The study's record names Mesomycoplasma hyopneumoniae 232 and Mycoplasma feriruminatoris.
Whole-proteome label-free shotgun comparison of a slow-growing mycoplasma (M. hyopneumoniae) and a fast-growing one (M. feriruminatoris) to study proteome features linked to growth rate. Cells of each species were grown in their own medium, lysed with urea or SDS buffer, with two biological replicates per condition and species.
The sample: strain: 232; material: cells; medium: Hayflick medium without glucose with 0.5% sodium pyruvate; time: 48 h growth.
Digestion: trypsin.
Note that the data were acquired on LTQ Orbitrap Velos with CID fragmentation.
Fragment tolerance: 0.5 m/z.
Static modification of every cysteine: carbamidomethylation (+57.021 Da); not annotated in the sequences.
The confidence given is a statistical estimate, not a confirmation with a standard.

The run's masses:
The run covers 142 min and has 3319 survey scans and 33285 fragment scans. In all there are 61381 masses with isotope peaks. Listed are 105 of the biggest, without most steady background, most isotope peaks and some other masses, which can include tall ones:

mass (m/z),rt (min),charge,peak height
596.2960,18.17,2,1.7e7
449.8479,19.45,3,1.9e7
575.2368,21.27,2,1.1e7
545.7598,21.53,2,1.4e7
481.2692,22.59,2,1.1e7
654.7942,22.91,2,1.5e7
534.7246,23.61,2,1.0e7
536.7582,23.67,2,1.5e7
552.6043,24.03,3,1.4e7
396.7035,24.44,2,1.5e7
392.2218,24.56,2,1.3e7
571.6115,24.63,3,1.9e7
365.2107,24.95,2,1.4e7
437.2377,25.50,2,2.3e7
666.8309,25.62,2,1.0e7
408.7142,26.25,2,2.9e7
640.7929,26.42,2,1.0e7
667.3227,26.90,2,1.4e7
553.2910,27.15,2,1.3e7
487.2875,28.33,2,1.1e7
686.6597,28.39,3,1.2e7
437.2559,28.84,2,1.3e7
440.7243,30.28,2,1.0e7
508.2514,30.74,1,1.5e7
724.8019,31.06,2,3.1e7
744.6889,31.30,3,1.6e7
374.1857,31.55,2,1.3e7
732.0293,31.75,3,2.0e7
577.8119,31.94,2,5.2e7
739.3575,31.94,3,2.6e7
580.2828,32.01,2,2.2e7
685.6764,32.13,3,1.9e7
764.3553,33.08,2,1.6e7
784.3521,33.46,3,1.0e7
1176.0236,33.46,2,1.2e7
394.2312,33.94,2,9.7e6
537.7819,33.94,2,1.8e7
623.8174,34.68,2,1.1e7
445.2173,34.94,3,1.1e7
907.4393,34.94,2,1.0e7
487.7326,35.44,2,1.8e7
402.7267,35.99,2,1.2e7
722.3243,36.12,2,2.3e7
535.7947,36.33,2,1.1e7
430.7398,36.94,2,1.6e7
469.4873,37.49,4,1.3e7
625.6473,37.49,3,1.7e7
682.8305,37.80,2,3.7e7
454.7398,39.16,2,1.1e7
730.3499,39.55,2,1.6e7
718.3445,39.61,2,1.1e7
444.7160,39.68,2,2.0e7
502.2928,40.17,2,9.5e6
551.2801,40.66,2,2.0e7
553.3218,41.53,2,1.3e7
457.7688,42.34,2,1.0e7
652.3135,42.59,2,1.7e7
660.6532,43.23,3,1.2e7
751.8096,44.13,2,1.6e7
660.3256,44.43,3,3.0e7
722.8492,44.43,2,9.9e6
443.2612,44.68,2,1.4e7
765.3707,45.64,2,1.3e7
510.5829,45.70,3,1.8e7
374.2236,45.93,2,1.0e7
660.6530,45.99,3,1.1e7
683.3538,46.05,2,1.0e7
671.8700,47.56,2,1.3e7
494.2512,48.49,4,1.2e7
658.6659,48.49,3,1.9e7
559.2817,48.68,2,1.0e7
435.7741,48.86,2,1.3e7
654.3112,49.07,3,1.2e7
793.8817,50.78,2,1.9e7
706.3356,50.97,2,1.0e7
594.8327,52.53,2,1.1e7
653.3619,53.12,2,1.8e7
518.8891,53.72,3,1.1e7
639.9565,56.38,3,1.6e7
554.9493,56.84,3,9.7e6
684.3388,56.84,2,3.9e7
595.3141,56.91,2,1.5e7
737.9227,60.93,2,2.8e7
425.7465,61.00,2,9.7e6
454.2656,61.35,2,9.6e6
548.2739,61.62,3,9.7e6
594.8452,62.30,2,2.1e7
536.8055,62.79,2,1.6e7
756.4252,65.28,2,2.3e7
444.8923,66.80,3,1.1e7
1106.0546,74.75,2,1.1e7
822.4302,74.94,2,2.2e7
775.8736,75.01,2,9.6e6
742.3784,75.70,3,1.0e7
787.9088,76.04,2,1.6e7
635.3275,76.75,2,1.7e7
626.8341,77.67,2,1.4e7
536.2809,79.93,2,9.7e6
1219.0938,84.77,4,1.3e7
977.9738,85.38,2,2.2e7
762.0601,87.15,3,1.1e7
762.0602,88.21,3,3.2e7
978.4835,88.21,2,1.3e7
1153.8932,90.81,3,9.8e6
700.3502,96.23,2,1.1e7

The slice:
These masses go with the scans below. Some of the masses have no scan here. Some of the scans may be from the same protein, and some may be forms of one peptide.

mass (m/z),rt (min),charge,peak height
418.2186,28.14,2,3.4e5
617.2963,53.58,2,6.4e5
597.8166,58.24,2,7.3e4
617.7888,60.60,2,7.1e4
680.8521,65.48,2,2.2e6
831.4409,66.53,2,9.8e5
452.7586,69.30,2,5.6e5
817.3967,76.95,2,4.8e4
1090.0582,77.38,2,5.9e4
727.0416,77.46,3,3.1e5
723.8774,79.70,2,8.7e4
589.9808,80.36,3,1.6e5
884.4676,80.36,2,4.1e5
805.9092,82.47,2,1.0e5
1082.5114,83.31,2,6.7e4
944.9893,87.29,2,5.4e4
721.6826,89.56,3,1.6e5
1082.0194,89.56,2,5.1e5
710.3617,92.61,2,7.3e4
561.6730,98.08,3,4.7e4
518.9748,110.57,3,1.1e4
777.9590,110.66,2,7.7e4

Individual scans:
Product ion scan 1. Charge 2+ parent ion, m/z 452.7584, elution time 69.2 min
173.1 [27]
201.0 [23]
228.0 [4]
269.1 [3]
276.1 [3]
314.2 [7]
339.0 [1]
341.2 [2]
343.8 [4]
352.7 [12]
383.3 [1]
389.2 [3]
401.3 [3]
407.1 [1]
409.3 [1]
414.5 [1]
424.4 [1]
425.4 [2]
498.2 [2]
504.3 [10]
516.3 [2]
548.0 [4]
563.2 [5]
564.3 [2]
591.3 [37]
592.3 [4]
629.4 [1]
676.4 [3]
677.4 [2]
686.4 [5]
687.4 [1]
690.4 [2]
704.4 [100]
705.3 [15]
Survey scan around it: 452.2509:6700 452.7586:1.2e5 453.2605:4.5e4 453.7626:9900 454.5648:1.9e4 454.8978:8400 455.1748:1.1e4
Annotation:
- 276.1: y2
- 389.2: y3
- 504.3: y4
- 591.3: y5
- 704.4: y6
- 352.7: y6²⁺
- 201.0: b2
- 314.2: b3
- 401.3: b4
- 686.4: y6-H2O
- 343.8: y6-H2O²⁺
- 498.2: b5-H2O
- 173.1: a2
- 592.3: y5 isotope
- 705.3: y6 isotope
Best match: SILSDITR
Match confidence: 0.99

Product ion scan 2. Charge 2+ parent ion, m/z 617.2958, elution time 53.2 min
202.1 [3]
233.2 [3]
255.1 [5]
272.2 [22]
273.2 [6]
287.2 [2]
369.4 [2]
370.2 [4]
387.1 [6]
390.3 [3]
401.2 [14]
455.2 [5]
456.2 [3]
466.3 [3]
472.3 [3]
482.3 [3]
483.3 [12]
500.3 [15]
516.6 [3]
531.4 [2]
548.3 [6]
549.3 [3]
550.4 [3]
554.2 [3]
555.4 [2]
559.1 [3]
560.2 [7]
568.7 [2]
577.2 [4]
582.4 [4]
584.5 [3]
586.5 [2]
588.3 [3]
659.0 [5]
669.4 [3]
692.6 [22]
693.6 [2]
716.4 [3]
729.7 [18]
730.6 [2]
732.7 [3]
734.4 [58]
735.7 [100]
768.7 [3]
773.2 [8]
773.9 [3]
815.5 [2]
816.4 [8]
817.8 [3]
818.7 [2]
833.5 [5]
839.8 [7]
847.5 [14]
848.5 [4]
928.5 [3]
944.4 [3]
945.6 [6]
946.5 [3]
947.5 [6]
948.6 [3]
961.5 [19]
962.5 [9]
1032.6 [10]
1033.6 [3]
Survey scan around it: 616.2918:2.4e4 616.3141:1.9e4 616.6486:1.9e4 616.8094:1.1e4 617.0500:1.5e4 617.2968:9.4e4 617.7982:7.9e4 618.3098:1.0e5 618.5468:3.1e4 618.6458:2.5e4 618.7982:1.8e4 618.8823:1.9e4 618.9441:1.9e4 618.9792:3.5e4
Annotation:
- 272.2: y2
- 401.2: y3
- 548.3: y4
- 734.4: y6
- 847.5: y7
- 961.5: y8
- 1032.6: y9
- 202.1: b2
- 273.2: b3
- 387.1: b4
- 500.3: b5
- 833.5: b8
- 588.3: y5-NH3
- 716.4: y6-H2O
- 370.2: b4-NH3
- 482.3: b5-H2O
- 483.3: b5-NH3
- 669.4: b7-NH3
- 816.4: b8-NH3
- 549.3: y4 isotope
- 848.5: y7 isotope
- 1033.6: y9 isotope
Best match: NSANIEGFEPR
Match confidence: 0.99

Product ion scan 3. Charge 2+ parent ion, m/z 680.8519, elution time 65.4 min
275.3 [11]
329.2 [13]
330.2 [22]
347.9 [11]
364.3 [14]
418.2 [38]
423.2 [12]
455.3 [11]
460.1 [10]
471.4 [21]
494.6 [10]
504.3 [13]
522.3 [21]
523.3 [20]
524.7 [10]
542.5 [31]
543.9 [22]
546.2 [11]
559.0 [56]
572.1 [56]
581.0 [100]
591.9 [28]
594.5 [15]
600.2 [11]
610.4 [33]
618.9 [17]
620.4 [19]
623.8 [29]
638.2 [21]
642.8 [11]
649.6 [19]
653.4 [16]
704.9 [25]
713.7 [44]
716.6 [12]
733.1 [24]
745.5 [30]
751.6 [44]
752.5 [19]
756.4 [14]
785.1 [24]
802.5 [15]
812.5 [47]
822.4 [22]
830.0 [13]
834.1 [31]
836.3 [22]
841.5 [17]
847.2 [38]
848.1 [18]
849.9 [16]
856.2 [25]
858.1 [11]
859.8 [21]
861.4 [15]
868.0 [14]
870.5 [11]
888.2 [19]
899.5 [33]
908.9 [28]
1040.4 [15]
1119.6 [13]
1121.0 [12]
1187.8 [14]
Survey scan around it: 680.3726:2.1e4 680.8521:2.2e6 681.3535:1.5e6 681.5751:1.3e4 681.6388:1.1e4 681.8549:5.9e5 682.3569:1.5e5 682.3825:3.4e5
Annotation: no assignments
Best match: no confident match

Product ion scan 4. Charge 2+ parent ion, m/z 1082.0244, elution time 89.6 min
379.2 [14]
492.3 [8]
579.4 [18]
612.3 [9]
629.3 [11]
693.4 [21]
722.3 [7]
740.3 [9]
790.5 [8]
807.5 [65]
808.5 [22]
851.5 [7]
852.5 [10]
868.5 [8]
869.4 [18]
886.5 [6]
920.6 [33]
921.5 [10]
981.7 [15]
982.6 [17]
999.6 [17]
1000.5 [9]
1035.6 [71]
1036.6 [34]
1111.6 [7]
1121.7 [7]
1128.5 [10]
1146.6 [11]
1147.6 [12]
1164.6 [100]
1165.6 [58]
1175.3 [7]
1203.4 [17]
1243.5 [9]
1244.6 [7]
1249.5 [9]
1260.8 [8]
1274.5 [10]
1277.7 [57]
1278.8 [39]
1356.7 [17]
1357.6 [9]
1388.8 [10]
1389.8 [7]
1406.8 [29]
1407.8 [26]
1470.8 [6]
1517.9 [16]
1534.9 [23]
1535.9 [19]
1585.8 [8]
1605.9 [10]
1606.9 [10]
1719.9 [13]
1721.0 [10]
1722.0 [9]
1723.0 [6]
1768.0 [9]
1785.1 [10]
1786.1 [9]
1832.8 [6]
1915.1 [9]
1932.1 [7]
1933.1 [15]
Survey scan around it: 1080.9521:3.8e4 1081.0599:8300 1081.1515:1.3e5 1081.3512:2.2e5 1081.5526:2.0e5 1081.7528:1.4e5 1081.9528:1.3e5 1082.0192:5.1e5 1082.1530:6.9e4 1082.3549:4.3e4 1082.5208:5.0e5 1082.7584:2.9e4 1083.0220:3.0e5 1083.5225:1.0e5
Annotation:
- 379.2: y3
- 492.3: y4
- 579.4: y5
- 693.4: y6
- 807.5: y7
- 920.6: y8
- 1035.6: y9
- 1164.6: y10
- 1277.7: y11
- 1406.8: y12
- 1534.9: y13
- 1605.9: y14
- 1719.9: y15
- 629.3: b6
- 886.5: b8
- 999.6: b9
- 1128.5: b10
- 1243.5: b11
- 1356.7: b12
- 1470.8: b13
- 1932.1: b17
- 790.5: y7-NH3
- 1146.6: y10-H2O
- 1147.6: y10-NH3
- 1260.8: y11-NH3
- 1388.8: y12-H2O
- 1517.9: y13-NH3
- 851.5: y15-H2O²⁺
- 612.3: b6-NH3
- 740.3: b7-NH3
- 868.5: b8-H2O
- 869.4: b8-NH3
- 982.6: b9-NH3
- 1111.6: b10-NH3
- 1768.0: b16-NH3
- 981.7: y17²⁺ or b9-H2O
- 808.5: y7 isotope
- 921.5: y8 isotope
- 1000.5: b9 isotope
- 1036.6: y9 isotope
- 1165.6: y10 isotope
- 1244.6: b11 isotope
- 1278.8: y11 isotope
- 1357.6: b12 isotope
- 1389.8: y12-H2O isotope
- 1407.8: y12 isotope
- 1535.9: y13 isotope
- 1606.9: y14 isotope
- 1721.0: y15 isotope
Best match: SNIENAQEIEDLNNSLFGR
Match confidence: 0.99

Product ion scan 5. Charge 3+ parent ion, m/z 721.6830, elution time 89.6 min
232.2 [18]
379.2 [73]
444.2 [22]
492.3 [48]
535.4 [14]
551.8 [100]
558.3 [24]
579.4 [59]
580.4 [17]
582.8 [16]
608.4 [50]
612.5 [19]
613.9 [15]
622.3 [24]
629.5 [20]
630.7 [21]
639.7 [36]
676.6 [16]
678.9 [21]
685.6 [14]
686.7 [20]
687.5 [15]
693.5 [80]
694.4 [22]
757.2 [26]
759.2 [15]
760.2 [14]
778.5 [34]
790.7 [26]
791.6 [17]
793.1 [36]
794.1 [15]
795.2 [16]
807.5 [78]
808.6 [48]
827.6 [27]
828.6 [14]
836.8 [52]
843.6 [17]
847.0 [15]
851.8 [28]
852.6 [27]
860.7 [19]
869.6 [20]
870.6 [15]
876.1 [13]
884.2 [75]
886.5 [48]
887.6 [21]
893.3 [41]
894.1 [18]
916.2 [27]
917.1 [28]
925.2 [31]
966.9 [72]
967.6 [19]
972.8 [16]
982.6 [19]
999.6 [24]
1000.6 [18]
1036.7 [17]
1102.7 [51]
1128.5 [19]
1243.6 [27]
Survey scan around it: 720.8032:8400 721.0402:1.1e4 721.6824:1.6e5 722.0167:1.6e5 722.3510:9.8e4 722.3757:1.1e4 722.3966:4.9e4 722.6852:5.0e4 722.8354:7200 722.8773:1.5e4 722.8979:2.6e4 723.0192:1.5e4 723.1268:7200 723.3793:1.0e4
The same neutral mass as scan 4, at another charge and at about the same time. Shared peaks include that scan's b9, b10, b11, y3, y4, y5, y6 and y7.
Annotation:
- 232.2: y2
- 379.2: y3
- 492.3: y4
- 579.4: y5
- 693.5: y6
- 807.5: y7
- 582.8: y10²⁺
- 639.7: y11²⁺
- 860.7: y15²⁺
- 925.2: y16²⁺
- 444.2: b4
- 558.3: b5
- 629.5: b6
- 886.5: b8
- 999.6: b9
- 1128.5: b10
- 1243.6: b11
- 622.3: b11²⁺
- 678.9: b12²⁺
- 793.1: b14²⁺
- 836.8: b15²⁺
- 893.3: b16²⁺
- 966.9: b17²⁺
- 827.6: b15-H2O²⁺
- 884.2: b16-H2O²⁺
- 580.4: y5 isotope
- 694.4: y6 isotope
- 808.6: y7 isotope
- 887.6: b8 isotope
- 1000.6: b9 isotope
Best match: SNIENAQEIEDLNNSLFGR
Match confidence: 0.99

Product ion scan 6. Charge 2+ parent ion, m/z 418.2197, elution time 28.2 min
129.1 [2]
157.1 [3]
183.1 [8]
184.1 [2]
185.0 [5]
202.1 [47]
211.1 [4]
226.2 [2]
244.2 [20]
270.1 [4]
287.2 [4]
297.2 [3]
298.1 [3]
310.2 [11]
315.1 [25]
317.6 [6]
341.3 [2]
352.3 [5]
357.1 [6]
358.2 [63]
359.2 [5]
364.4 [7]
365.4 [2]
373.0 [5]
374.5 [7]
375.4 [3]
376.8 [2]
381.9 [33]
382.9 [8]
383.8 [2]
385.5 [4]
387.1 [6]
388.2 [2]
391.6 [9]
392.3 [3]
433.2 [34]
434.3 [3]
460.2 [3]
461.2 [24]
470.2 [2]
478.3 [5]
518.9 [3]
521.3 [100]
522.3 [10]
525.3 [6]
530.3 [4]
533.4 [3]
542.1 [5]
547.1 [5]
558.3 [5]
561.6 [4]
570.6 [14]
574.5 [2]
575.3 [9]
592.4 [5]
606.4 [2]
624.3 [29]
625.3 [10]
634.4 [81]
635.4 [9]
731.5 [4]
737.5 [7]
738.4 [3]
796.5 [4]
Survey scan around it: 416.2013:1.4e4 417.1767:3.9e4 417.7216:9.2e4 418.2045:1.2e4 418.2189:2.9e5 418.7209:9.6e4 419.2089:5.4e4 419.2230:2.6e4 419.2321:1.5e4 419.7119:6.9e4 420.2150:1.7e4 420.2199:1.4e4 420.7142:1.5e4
Annotation:
- 244.2: y2
- 358.2: y3
- 521.3: y4
- 634.4: y5
- 202.1: b2
- 315.1: b3
- 478.3: b4
- 592.4: b5
- 129.1: y1-H2O
- 226.2: y2-H2O
- 731.5: y6-NH3
- 185.0: b2-NH3
- 297.2: b3-H2O
- 460.2: b4-H2O
- 461.2: b4-NH3
- 575.3: b5-NH3
- 287.2: a3
- 359.2: y3 isotope
- 522.3: y4 isotope
- 635.4: y5 isotope
Best match: SNLYNPK
Match confidence: 0.99

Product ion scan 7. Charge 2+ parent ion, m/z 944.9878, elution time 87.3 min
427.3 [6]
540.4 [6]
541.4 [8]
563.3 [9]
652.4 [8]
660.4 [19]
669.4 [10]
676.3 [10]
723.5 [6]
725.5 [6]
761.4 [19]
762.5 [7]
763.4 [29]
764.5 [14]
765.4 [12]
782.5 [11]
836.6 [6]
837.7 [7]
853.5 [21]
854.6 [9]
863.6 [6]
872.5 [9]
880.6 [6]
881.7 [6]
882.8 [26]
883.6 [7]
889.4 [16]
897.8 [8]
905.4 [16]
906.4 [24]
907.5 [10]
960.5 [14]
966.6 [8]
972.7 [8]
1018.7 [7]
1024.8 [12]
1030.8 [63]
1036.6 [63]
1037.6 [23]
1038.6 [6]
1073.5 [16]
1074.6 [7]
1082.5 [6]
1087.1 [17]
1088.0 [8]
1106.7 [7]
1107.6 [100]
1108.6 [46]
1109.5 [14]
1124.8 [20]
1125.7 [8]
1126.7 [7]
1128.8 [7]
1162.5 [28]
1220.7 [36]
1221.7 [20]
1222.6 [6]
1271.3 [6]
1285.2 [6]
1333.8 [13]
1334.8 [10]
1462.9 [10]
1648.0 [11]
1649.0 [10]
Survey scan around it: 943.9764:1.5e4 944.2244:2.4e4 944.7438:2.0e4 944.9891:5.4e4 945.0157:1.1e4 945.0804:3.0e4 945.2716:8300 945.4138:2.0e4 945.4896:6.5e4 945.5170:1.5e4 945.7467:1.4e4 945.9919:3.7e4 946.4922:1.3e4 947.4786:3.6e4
Annotation:
- 563.3: y5
- 676.3: y6
- 763.4: y7
- 1036.6: y9
- 1107.6: y10
- 1220.7: y11
- 1333.8: y12
- 1462.9: y13
- 1648.0: y15
- 427.3: b4
- 669.4: b6
- 782.5: b7
- 853.5: b8
- 966.6: b9
- 1126.7: b10
- 905.4: y8-H2O
- 906.4: y8-NH3
- 652.4: b6-NH3
- 836.6: b8-NH3
- 854.6: b8 isotope
- 907.5: y8-NH3 isotope
- 1037.6: y9 isotope
- 1108.6: y10 isotope
- 1221.7: y11 isotope
- 1334.8: y12 isotope
- 1649.0: y15 isotope
Best match: IQNAELIALCSLDETAK
Match confidence: 0.99

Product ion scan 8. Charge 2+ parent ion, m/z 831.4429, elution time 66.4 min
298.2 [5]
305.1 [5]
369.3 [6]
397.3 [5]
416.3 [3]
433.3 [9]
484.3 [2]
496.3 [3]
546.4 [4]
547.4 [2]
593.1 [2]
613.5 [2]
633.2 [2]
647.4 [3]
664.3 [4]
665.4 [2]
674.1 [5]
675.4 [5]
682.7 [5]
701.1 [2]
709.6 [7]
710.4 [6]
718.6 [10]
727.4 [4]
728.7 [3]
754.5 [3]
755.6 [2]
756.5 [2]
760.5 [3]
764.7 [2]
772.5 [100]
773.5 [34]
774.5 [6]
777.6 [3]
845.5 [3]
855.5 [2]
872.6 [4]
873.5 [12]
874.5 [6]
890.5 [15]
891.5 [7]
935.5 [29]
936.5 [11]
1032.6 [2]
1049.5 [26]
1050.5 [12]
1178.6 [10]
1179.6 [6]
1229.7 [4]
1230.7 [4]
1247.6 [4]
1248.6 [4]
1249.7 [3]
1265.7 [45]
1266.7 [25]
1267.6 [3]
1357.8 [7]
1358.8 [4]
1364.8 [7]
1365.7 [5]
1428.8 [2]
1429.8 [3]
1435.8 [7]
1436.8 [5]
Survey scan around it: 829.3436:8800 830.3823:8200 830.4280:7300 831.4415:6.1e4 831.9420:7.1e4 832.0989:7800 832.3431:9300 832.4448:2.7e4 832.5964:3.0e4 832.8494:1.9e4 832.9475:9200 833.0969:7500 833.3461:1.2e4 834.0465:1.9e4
Annotation:
- 305.1: y3
- 433.3: y4
- 546.4: y5
- 675.4: y6
- 772.5: y7
- 935.5: y8
- 1049.5: y9
- 1178.6: y10
- 1265.7: y11
- 1364.8: y12
- 1435.8: y13
- 718.6: y13²⁺
- 298.2: b3
- 397.3: b4
- 484.3: b5
- 613.5: b6
- 727.4: b7
- 890.5: b8
- 1229.7: b11
- 1357.8: b12
- 1428.8: b13
- 416.3: y4-NH3
- 754.5: y7-H2O
- 1032.6: y9-NH3
- 1247.6: y11-H2O
- 1248.6: y11-NH3
- 872.6: b8-H2O
- 873.5: b8-NH3
- 369.3: a4
- 773.5: y7 isotope
- 874.5: b8-NH3 isotope
- 891.5: b8 isotope
- 936.5: y8 isotope
- 1050.5: y9 isotope
- 1179.6: y10 isotope
- 1230.7: b11 isotope
- 1249.7: y11-NH3 isotope
- 1266.7: y11 isotope
- 1358.8: b12 isotope
- 1365.7: y12 isotope
- 1436.8: y13 isotope
Best match: LIAVSENYPELQASK
Match confidence: 0.99

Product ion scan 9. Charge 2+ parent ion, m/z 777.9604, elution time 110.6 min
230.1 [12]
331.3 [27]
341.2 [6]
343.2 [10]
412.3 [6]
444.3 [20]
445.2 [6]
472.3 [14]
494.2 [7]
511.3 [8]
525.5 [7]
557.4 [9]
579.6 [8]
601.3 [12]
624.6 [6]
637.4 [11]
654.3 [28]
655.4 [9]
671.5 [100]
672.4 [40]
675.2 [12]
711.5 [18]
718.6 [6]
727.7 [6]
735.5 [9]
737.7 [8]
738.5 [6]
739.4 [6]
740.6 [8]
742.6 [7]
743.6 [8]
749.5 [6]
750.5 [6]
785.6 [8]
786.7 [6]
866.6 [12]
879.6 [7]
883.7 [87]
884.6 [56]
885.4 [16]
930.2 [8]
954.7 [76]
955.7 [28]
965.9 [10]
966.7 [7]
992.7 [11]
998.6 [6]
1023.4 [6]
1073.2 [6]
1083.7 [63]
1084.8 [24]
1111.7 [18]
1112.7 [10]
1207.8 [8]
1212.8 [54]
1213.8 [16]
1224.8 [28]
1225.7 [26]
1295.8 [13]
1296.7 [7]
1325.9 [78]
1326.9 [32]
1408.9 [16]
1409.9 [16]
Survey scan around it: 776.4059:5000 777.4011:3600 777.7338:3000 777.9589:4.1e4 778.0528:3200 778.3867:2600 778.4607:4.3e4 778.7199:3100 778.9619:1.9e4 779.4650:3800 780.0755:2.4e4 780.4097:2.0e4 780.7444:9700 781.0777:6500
Annotation:
- 331.3: y3
- 557.4: y5
- 671.5: y6
- 883.7: y8
- 954.7: y9
- 1083.7: y10
- 1212.8: y11
- 1325.9: y12
- 727.7: y13²⁺
- 230.1: b2
- 343.2: b3
- 472.3: b4
- 601.3: b5
- 785.6: b7
- 998.6: b9
- 1111.7: b10
- 1224.8: b11
- 1295.8: b12
- 1408.9: b13
- 718.6: y13-H2O²⁺
- 654.3: b6-H2O
- 444.3: y4 or a4
- 866.6: y8-NH3 or b8-H2O
- 955.7: y9 isotope
- 1084.8: y10 isotope
- 1112.7: b10 isotope
- 1213.8: y11 isotope
- 1225.7: b11 isotope
- 1296.7: b12 isotope
- 1326.9: y12 isotope
- 1409.9: b13 isotope
Best match: TQLEEALVNIIALK
Match confidence: 0.99

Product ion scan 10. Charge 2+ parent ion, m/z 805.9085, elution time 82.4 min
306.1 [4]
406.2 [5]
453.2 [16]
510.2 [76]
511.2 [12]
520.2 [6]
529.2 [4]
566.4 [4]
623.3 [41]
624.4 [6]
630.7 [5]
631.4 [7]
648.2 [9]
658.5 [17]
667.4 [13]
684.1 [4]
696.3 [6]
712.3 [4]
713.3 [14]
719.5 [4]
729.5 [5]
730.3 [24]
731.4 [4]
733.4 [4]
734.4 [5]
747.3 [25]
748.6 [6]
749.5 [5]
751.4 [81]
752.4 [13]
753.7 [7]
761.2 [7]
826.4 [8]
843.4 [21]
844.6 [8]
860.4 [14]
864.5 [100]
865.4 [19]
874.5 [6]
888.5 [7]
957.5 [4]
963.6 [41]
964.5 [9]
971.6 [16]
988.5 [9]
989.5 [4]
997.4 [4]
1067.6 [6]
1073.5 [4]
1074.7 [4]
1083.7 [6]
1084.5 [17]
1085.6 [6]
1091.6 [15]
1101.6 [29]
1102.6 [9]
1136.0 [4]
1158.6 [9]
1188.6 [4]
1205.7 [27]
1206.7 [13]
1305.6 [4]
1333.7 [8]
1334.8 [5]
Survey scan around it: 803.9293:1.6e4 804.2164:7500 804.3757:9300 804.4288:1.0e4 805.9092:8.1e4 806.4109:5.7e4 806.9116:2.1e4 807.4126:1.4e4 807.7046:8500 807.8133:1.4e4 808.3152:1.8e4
Annotation:
- 306.1: y2
- 453.2: y3
- 510.2: y4
- 623.3: y5
- 751.4: y6
- 864.5: y7
- 963.6: y8
- 1091.6: y9
- 1205.7: y10
- 1333.7: y11
- 667.4: y11²⁺
- 406.2: b3
- 520.2: b4
- 648.2: b5
- 747.3: b6
- 860.4: b7
- 988.5: b8
- 1101.6: b9
- 1158.6: b10
- 1305.6: b11
- 733.4: y6-H2O
- 734.4: y6-NH3
- 1188.6: y10-NH3
- 631.4: b5-NH3
- 730.3: b6-NH3
- 843.4: b7-NH3
- 1083.7: b9-H2O
- 1084.5: b9-NH3
- 511.2: y4 isotope
- 624.4: y5 isotope
- 731.4: b6-NH3 isotope
- 752.4: y6 isotope
- 865.4: y7 isotope
- 964.5: y8 isotope
- 989.5: b8 isotope
- 1085.6: b9-NH3 isotope
- 1102.6: b9 isotope
- 1206.7: y10 isotope
- 1334.8: y11 isotope
Best match: NYQNQVIQIGFMR
Match confidence: 0.99

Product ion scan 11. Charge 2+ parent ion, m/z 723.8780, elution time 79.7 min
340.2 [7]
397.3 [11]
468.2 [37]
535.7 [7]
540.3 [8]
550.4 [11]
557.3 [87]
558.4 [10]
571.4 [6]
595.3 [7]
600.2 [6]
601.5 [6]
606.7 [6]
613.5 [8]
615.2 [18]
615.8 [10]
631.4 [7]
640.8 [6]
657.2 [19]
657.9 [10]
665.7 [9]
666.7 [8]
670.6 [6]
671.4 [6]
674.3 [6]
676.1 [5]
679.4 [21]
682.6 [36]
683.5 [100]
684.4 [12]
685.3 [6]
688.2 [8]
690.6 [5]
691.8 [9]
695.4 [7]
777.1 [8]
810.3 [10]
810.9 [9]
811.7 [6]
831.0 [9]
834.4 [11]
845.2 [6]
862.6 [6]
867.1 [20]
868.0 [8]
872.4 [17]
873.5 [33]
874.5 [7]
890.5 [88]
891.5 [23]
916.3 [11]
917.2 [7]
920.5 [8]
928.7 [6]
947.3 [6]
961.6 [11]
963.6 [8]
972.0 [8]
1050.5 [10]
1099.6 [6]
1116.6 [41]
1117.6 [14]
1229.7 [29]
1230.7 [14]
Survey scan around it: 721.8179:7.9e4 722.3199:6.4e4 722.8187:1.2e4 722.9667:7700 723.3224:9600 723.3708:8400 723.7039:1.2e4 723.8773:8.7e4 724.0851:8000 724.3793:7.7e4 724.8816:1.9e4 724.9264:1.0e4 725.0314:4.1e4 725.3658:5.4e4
Relative to scan 8, this peptide measures about 215.13 Da lighter. Shared peaks include that scan's b4, b8 and b11. Moved by the same mass: that scan's y7 to 557.3 (y5 here), y9 to 834.4 (y7 here), y10 to 963.6 (y8 here), y11 to 1050.5 (y9 here).
Annotation:
- 557.3: y5
- 834.4: y7
- 963.6: y8
- 1050.5: y9
- 397.3: b4
- 890.5: b8
- 1116.6: b10
- 1229.7: b11
- 540.3: y5-NH3
- 595.3: b6-H2O
- 872.4: b8-H2O
- 873.5: b8-NH3
- 1099.6: b10-NH3
- 558.4: y5 isotope
- 874.5: b8-NH3 isotope
- 891.5: b8 isotope
- 1117.6: b10 isotope
- 1230.7: b11 isotope
Best match: LIAVSENYPELQA
Match confidence: 0.99

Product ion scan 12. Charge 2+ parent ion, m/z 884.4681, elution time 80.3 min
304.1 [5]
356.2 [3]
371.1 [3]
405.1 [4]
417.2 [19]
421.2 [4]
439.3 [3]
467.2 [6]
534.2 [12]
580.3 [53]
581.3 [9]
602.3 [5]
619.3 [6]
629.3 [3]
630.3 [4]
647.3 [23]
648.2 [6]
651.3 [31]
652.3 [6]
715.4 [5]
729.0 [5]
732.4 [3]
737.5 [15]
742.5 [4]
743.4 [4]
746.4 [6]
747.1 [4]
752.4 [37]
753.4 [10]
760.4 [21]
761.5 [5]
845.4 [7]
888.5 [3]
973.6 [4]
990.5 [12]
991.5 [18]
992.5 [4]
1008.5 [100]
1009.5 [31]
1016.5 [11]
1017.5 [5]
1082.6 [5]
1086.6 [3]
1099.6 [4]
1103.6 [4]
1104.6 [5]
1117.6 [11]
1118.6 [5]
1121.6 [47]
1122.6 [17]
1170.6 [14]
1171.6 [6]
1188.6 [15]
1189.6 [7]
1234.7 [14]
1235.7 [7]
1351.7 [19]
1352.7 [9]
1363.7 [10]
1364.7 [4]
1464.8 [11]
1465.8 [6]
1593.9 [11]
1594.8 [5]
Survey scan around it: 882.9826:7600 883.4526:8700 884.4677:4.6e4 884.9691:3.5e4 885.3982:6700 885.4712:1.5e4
Annotation:
- 304.1: y2
- 417.2: y3
- 580.3: y4
- 651.3: y5
- 752.4: y6
- 1008.5: y8
- 1121.6: y9
- 1234.7: y10
- 1363.7: y11
- 746.4: y12²⁺
- 405.1: b3
- 534.2: b4
- 647.3: b5
- 760.4: b6
- 888.5: b7
- 1016.5: b8
- 1117.6: b9
- 1188.6: b10
- 1351.7: b11
- 1464.8: b12
- 1593.9: b13
- 990.5: y8-H2O
- 991.5: y8-NH3
- 1103.6: y9-H2O
- 1104.6: y9-NH3
- 737.5: y12-H2O²⁺
- 629.3: b5-H2O
- 630.3: b5-NH3
- 742.5: b6-H2O
- 743.4: b6-NH3
- 1099.6: b9-H2O
- 1170.6: b10-H2O
- 619.3: a5
- 732.4: a6
- 581.3: y4 isotope
- 648.2: b5 isotope
- 652.3: y5 isotope
- 753.4: y6 isotope
- 761.5: b6 isotope
- 992.5: y8-NH3 isotope
- 1009.5: y8 isotope
- 1017.5: b8 isotope
- 1118.6: b9 isotope
- 1122.6: y9 isotope
- 1189.6: b10 isotope
- 1235.7: y10 isotope
- 1352.7: b11 isotope
- 1364.7: y11 isotope
- 1465.8: b12 isotope
- 1594.8: b13 isotope
Best match: IYQELIQQTAYLER
Match confidence: 0.99

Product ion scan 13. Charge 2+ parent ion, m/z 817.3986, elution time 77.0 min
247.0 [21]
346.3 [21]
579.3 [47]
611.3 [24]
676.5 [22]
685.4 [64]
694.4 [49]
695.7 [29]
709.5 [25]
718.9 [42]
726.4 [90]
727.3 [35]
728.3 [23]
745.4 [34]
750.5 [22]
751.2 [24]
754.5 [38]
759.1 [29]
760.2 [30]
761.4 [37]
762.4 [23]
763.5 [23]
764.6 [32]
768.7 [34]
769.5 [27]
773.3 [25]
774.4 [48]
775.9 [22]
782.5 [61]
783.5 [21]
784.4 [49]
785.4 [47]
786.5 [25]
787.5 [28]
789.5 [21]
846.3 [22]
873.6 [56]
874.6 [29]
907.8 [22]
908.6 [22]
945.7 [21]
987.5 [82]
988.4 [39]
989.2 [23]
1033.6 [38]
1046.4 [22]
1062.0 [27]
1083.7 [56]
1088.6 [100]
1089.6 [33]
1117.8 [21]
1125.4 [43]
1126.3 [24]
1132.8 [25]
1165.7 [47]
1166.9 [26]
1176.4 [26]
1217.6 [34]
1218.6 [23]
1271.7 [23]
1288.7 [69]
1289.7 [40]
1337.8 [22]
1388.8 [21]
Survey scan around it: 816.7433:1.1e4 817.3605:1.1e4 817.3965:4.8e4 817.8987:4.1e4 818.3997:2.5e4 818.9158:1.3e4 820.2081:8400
Annotation:
- 579.3: y6
- 726.4: y7
- 873.6: y8
- 987.5: y9
- 1088.6: y10
- 1217.6: y11
- 1288.7: y12
- 694.4: y13²⁺
- 346.3: b3
- 761.4: b7
- 759.1: y14-H2O²⁺
- 727.3: y7 isotope
- 762.4: b7 isotope
- 874.6: y8 isotope
- 988.4: y9 isotope
- 1089.6: y10 isotope
- 1218.6: y11 isotope
- 1289.7: y12 isotope
Best match: VFVAETNFFNSSGSK
Match confidence: 0.99

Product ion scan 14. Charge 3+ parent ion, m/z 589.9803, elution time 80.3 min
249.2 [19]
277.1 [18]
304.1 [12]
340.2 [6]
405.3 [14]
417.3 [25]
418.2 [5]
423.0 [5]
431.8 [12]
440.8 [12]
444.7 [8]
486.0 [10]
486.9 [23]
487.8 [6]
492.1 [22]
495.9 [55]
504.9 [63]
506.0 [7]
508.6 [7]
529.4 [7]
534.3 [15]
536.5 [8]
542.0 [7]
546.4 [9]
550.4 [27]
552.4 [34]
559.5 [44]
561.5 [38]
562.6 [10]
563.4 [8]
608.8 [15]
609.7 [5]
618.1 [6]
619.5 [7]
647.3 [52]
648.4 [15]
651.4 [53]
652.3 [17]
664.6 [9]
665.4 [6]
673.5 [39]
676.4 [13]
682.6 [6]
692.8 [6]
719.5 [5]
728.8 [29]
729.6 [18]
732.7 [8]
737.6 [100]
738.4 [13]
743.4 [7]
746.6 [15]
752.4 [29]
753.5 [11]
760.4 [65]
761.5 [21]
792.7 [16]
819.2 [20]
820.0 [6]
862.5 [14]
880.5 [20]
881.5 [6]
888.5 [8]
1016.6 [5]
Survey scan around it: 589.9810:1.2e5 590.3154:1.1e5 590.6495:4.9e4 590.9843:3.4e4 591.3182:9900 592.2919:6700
Same neutral mass as scan 12, in a different charge state and at about the same time. The peaks in common include scan 12's b6, b7, b8, y2, y3, y5, y6 and y12²⁺.
Annotation:
- 304.1: y2
- 417.3: y3
- 651.4: y5
- 752.4: y6
- 880.5: y7
- 440.8: y7²⁺
- 504.9: y8²⁺
- 561.5: y9²⁺
- 618.1: y10²⁺
- 682.6: y11²⁺
- 746.6: y12²⁺
- 277.1: b2
- 405.3: b3
- 534.3: b4
- 647.3: b5
- 760.4: b6
- 888.5: b7
- 444.7: b7²⁺
- 1016.6: b8
- 559.5: b9²⁺
- 676.4: b11²⁺
- 862.5: y7-H2O
- 431.8: y7-H2O²⁺
- 495.9: y8-H2O²⁺
- 552.4: y9-H2O²⁺
- 608.8: y10-H2O²⁺
- 673.5: y11-H2O²⁺
- 737.6: y12-H2O²⁺
- 743.4: b6-NH3
- 550.4: b9-H2O²⁺
- 249.2: a2
- 418.2: y3 isotope
- 648.4: b5 isotope
- 652.3: y5 isotope
- 753.5: y6 isotope
- 761.5: b6 isotope
- 881.5: y7 isotope
Best match: IYQELIQQTAYLER
Match confidence: 0.99

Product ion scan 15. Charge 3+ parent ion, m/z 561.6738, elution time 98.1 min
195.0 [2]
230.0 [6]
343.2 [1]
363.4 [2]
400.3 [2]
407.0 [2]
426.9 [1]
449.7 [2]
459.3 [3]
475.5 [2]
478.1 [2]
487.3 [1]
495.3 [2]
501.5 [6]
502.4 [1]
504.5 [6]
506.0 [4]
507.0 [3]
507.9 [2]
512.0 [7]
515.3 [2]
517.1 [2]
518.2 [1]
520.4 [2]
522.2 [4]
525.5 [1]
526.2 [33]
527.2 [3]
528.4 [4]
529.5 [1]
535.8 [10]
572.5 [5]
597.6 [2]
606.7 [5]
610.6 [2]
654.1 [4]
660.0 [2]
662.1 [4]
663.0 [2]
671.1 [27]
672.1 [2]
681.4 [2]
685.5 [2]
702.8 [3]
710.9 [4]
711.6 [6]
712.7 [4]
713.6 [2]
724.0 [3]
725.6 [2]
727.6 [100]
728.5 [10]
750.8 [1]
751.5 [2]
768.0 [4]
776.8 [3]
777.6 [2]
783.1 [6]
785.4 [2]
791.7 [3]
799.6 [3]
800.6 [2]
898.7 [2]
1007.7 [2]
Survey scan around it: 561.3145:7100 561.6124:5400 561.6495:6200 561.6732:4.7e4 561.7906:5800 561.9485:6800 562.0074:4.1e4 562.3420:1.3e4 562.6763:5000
Relative to scan 9, the neutral mass is about 128.09 Da heavier. The peaks in common include scan 9's b2. Shifted by that mass, divided by the ion's charge: scan 9's y3 to 459.3 (y4 here), y6 to 799.6 (y7 here), y13²⁺ to 791.7 (y14²⁺ here).
Annotation:
- 459.3: y4
- 572.5: y5
- 799.6: y7
- 606.7: y11²⁺
- 671.1: y12²⁺
- 727.6: y13²⁺
- 791.7: y14²⁺
- 230.0: b2
- 800.6: y7 isotope
Best match: TQLEEALVNIIALKK
Match confidence: 0.99

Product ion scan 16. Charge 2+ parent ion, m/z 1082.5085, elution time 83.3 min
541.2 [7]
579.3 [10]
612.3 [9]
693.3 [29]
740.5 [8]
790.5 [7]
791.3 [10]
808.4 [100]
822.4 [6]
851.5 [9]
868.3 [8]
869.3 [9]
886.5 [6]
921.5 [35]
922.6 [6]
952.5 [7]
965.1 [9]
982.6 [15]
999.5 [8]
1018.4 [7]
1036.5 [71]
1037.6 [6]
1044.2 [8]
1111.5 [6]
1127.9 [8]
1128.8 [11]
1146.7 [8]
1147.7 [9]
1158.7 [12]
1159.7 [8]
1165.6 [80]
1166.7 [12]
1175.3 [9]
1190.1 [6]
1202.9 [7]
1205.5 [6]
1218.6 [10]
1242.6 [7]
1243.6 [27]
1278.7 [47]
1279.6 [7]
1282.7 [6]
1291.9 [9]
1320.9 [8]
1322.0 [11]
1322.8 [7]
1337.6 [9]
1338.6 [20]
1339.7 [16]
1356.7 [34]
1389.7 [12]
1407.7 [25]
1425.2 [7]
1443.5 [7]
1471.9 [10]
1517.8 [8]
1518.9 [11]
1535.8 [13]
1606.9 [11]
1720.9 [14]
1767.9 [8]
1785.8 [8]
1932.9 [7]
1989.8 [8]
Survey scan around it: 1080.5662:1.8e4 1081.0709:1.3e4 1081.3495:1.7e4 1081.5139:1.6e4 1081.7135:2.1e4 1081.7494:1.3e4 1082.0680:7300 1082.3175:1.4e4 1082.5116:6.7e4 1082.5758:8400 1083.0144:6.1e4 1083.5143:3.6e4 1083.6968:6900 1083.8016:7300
Compared with scan 4, the neutral mass is about 0.97 Da heavier. The peaks in common include that scan's b8, b9, b11, b12, y5 and y6.
Annotation:
- 579.3: y5
- 693.3: y6
- 808.4: y7
- 921.5: y8
- 1036.5: y9
- 1165.6: y10
- 1278.7: y11
- 1407.7: y12
- 1535.8: y13
- 1606.9: y14
- 1720.9: y15
- 886.5: b8
- 999.5: b9
- 1243.6: b11
- 1356.7: b12
- 1785.8: b16
- 1932.9: b17
- 1989.8: b18
- 790.5: y7-H2O
- 791.3: y7-NH3
- 1147.7: y10-H2O
- 1389.7: y12-H2O
- 1517.8: y13-H2O
- 541.2: b5-NH3
- 612.3: b6-NH3
- 740.5: b7-NH3
- 868.3: b8-H2O
- 869.3: b8-NH3
- 1111.5: b10-NH3
- 1338.6: b12-H2O
- 1767.9: b16-H2O
- 922.6: y8 isotope
- 1037.6: y9 isotope
- 1166.7: y10 isotope
- 1279.6: y11 isotope
- 1339.7: b12-H2O isotope
Best match: SNIENAQEIEDLN(deam)NSLFGR
Match confidence: 0.95

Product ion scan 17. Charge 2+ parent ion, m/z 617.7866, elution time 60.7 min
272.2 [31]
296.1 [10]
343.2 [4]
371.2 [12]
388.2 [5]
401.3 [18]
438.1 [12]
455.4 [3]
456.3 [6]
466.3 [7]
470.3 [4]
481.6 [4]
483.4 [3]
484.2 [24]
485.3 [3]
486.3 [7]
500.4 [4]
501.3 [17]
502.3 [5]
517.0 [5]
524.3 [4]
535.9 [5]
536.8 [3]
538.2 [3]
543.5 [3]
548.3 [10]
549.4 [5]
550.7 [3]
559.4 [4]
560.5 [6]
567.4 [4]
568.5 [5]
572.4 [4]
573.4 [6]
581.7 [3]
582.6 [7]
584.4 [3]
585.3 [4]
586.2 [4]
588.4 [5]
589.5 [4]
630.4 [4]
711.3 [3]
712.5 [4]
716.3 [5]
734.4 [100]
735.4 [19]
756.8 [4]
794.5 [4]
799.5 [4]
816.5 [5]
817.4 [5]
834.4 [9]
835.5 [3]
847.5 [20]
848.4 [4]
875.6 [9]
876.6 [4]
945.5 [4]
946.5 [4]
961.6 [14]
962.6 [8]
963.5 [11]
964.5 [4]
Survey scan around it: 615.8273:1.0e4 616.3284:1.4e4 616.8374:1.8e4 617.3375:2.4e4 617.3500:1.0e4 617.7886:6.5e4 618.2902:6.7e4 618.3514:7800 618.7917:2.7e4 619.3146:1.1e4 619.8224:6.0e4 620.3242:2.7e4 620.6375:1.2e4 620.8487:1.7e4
Against scan 2, this peptide measures about 0.98 Da heavier. The peaks in common include that scan's y2, y3, y4, y6, y7 and y8.
Annotation:
- 272.2: y2
- 401.3: y3
- 548.3: y4
- 734.4: y6
- 847.5: y7
- 961.6: y8
- 388.2: b4
- 501.3: b5
- 630.4: b6
- 834.4: b8
- 963.5: b9
- 588.4: y5-NH3
- 716.3: y6-H2O
- 371.2: b4-NH3
- 484.2: b5-NH3
- 945.5: b9-H2O
- 485.3: b5-NH3 isotope
- 502.3: b5 isotope
- 735.4: y6 isotope
- 835.5: b8 isotope
- 848.4: y7 isotope
- 962.6: y8 isotope
- 964.5: b9 isotope
Best match: N(deam)SANIEGFEPR
Match confidence: 0.85
Not ruled out: NSAN(deam)IEGFEPR (prob. 0.10)

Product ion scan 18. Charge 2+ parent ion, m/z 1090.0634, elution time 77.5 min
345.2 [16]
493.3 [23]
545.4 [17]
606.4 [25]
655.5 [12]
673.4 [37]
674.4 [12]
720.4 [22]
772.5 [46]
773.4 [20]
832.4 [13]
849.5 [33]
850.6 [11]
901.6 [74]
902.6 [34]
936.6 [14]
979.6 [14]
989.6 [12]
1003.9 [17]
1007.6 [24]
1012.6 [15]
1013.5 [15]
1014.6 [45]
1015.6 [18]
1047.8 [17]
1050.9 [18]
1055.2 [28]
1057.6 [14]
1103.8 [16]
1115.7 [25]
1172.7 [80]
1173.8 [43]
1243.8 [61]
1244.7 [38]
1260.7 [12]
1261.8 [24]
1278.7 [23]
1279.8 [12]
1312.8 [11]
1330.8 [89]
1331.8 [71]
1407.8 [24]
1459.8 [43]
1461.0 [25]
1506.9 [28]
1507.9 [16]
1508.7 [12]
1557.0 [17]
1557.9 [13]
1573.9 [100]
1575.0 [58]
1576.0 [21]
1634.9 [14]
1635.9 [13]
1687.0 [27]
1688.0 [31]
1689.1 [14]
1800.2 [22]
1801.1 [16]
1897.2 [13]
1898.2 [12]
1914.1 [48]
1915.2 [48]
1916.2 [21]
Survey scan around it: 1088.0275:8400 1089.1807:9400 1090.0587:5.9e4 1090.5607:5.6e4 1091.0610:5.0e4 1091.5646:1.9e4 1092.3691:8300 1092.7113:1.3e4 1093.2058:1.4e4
Annotation:
- 545.4: y4
- 673.4: y5
- 772.5: y6
- 901.6: y7
- 1014.6: y8
- 1115.7: y9
- 1172.7: y10
- 1243.8: y11
- 1330.8: y12
- 1459.8: y13
- 1573.9: y14
- 1687.0: y15
- 1800.2: y16
- 1914.1: y17
- 493.3: b4
- 606.4: b5
- 720.4: b6
- 849.5: b7
- 936.6: b8
- 1007.6: b9
- 1278.7: b12
- 1407.8: b13
- 1506.9: b14
- 1634.9: b15
- 655.5: y5-H2O
- 1312.8: y12-H2O
- 1012.6: y18-H2O²⁺
- 832.4: b7-NH3
- 989.6: b9-H2O
- 1260.7: b12-H2O
- 979.6: a9
- 674.4: y5 isotope
- 773.4: y6 isotope
- 850.6: b7 isotope
- 902.6: y7 isotope
- 1015.6: y8 isotope
- 1173.8: y10 isotope
- 1244.7: y11 isotope
- 1279.8: b12 isotope
- 1331.8: y12 isotope
- 1461.0: y13 isotope
- 1507.9: b14 isotope
- 1575.0: y14 isotope
- 1635.9: b15 isotope
- 1688.0: y15 isotope
- 1801.1: y16 isotope
- 1915.2: y17 isotope
Best match: HQNLINESAGTIEVQLEQR
Match confidence: 0.99

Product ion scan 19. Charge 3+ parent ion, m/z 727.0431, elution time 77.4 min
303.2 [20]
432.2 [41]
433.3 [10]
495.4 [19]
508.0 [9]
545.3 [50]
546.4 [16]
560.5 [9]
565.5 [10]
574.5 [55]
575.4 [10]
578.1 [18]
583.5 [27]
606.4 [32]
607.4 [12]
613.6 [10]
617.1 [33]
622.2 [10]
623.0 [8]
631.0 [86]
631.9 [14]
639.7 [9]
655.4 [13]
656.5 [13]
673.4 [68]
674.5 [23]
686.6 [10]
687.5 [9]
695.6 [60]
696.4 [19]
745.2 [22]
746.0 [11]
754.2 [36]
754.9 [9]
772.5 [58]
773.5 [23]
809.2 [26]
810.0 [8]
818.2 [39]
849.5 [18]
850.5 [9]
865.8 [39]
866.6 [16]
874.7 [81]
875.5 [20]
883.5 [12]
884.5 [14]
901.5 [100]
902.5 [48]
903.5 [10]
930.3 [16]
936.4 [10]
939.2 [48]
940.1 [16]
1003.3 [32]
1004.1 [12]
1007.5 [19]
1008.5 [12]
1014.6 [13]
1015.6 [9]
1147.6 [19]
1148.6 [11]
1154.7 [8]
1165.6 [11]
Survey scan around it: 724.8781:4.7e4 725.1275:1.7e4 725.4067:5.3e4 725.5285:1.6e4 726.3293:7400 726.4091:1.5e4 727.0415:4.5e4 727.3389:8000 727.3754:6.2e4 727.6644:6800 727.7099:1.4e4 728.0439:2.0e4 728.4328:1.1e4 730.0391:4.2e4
The same neutral mass as scan 18, in a different charge state and at about the same time. Recurring here: scan 18's b7, b8, b9, y4, y5, y6, y7 and y8.
Annotation:
- 303.2: y2
- 432.2: y3
- 545.3: y4
- 673.4: y5
- 772.5: y6
- 901.5: y7
- 1014.6: y8
- 508.0: y8²⁺
- 606.4: b5
- 849.5: b7
- 936.4: b8
- 1007.5: b9
- 1165.6: b11
- 583.5: b11²⁺
- 754.2: b14²⁺
- 818.2: b15²⁺
- 874.7: b16²⁺
- 939.2: b17²⁺
- 1003.3: b18²⁺
- 655.4: y5-H2O
- 883.5: y7-H2O
- 884.5: y7-NH3
- 1154.7: y10-H2O
- 495.4: b9-H2O²⁺
- 1147.6: b11-H2O
- 574.5: b11-H2O²⁺
- 631.0: b12-H2O²⁺
- 695.6: b13-H2O²⁺
- 433.3: y3 isotope
- 546.4: y4 isotope
- 607.4: b5 isotope
- 674.5: y5 isotope
- 773.5: y6 isotope
- 850.5: b7 isotope
- 902.5: y7 isotope
- 1008.5: b9 isotope
- 1015.6: y8 isotope
- 1148.6: b11-H2O isotope
Best match: HQNLINESAGTIEVQLEQR
Match confidence: 0.99

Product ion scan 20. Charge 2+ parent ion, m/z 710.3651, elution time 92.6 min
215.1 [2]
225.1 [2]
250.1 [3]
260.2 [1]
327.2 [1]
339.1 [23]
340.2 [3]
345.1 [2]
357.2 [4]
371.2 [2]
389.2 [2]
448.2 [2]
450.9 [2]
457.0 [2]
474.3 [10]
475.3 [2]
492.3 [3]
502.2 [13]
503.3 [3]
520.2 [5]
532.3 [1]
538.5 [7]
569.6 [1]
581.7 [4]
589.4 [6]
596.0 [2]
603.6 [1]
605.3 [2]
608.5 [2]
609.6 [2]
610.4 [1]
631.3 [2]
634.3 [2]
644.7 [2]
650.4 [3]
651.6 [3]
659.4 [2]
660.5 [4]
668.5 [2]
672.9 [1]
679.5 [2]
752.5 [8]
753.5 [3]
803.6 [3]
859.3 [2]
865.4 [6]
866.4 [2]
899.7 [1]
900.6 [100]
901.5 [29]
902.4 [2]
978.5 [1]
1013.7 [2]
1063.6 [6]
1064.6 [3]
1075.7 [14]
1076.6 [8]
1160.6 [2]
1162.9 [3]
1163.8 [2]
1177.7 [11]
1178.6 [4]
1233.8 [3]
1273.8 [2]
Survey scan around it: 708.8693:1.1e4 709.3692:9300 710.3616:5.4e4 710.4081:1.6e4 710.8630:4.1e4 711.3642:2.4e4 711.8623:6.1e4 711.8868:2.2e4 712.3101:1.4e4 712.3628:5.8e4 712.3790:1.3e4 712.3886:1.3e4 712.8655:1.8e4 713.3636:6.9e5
Annotation:
- 260.2: y2
- 389.2: y3
- 900.6: y7
- 450.9: y7²⁺
- 1063.6: y8
- 1177.7: y9
- 357.2: b3
- 520.2: b4
- 339.1: b3-H2O
- 502.2: b4-H2O
- 492.3: a4
- 901.5: y7 isotope
- 1064.6: y8 isotope
- 1178.6: y9 isotope
Best match: EINYPDWLEIK
Match confidence: 0.99

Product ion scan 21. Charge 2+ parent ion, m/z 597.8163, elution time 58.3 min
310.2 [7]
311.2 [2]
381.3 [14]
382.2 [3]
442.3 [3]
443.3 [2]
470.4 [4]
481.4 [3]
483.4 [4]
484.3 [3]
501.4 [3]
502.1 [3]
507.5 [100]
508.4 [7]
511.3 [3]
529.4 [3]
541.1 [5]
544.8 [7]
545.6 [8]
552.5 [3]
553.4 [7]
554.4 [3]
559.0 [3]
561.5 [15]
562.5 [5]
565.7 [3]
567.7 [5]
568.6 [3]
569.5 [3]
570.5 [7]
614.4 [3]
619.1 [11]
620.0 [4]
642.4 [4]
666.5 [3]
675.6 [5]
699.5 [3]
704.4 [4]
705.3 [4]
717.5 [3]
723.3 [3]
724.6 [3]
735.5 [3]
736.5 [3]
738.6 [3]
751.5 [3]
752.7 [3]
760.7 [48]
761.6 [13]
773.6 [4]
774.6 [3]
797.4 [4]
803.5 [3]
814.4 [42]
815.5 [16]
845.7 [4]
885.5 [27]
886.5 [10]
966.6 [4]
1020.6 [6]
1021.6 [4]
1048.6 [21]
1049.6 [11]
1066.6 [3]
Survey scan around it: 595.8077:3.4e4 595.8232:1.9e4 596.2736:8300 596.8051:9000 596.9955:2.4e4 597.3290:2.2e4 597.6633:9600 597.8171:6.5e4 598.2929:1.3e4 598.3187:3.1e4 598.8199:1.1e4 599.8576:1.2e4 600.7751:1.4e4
Annotation:
- 310.2: y2
- 381.3: y3
- 553.4: y5
- 666.5: y6
- 442.3: b3
- 529.4: b4
- 642.4: b5
- 699.5: b6
- 814.4: b7
- 885.5: b8
- 1048.6: b9
- 511.3: b4-H2O
- 797.4: b7-NH3
- 501.4: a4
- 614.4: a5
- 382.2: y3 isotope
- 554.4: y5 isotope
- 815.5: b7 isotope
- 886.5: b8 isotope
- 1049.6: b9 isotope
Best match: RVWSLGDAYK
Match confidence: 0.99

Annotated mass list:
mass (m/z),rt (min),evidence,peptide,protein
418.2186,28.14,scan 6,SNLYNPK,mhp347
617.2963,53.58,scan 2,NSANIEGFEPR,mhp347
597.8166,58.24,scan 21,RVWSLGDAYK,mhp144
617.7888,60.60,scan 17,N(deam)SANIEGFEPR (site uncertain),mhp347
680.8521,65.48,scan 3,unlabelled,-
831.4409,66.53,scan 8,LIAVSENYPELQASK,mhp347
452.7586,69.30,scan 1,SILSDITR,mhp347
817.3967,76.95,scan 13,VFVAETNFFNSSGSK,mhp641
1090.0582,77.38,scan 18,HQNLINESAGTIEVQLEQR,mhp347
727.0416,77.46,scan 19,HQNLINESAGTIEVQLEQR,mhp347
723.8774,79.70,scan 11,LIAVSENYPELQA,mhp347
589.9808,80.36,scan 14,IYQELIQQTAYLER,mhp347
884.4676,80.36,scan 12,IYQELIQQTAYLER,mhp347
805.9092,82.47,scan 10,NYQNQVIQIGFMR,mhp144
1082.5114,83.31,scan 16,SNIENAQEIEDLN(deam)NSLFGR,mhp347
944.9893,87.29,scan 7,IQNAELIALCSLDETAK,mhp144
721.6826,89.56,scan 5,SNIENAQEIEDLNNSLFGR,mhp347
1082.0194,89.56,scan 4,SNIENAQEIEDLNNSLFGR,mhp347
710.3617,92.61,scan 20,EINYPDWLEIK,mhp144
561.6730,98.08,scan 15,TQLEEALVNIIALKK,mhp144
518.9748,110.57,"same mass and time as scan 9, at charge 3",TQLEEALVNIIALK,mhp144
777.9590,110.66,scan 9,TQLEEALVNIIALK,mhp144

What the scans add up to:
- Scans 1, 2, 4, 5, 6, 8, 11, 12, 14, 16, 17, 18 and 19: 8 peptides of LemA family protein (mhp347, Q600V7, Mesomycoplasma hyopneumoniae). These scans cover residues 2-19, 62-80, 100-107 and 113-160 of its 215 residues.
- Scans 7, 9, 10, 15, 20 and 21: 6 peptides of Dehydrogenase (mhp144, Q601Q7, Mesomycoplasma hyopneumoniae). These scans cover residues 28-44, 116-128, 198-207, 311-325 and 337-347 of its 347 residues.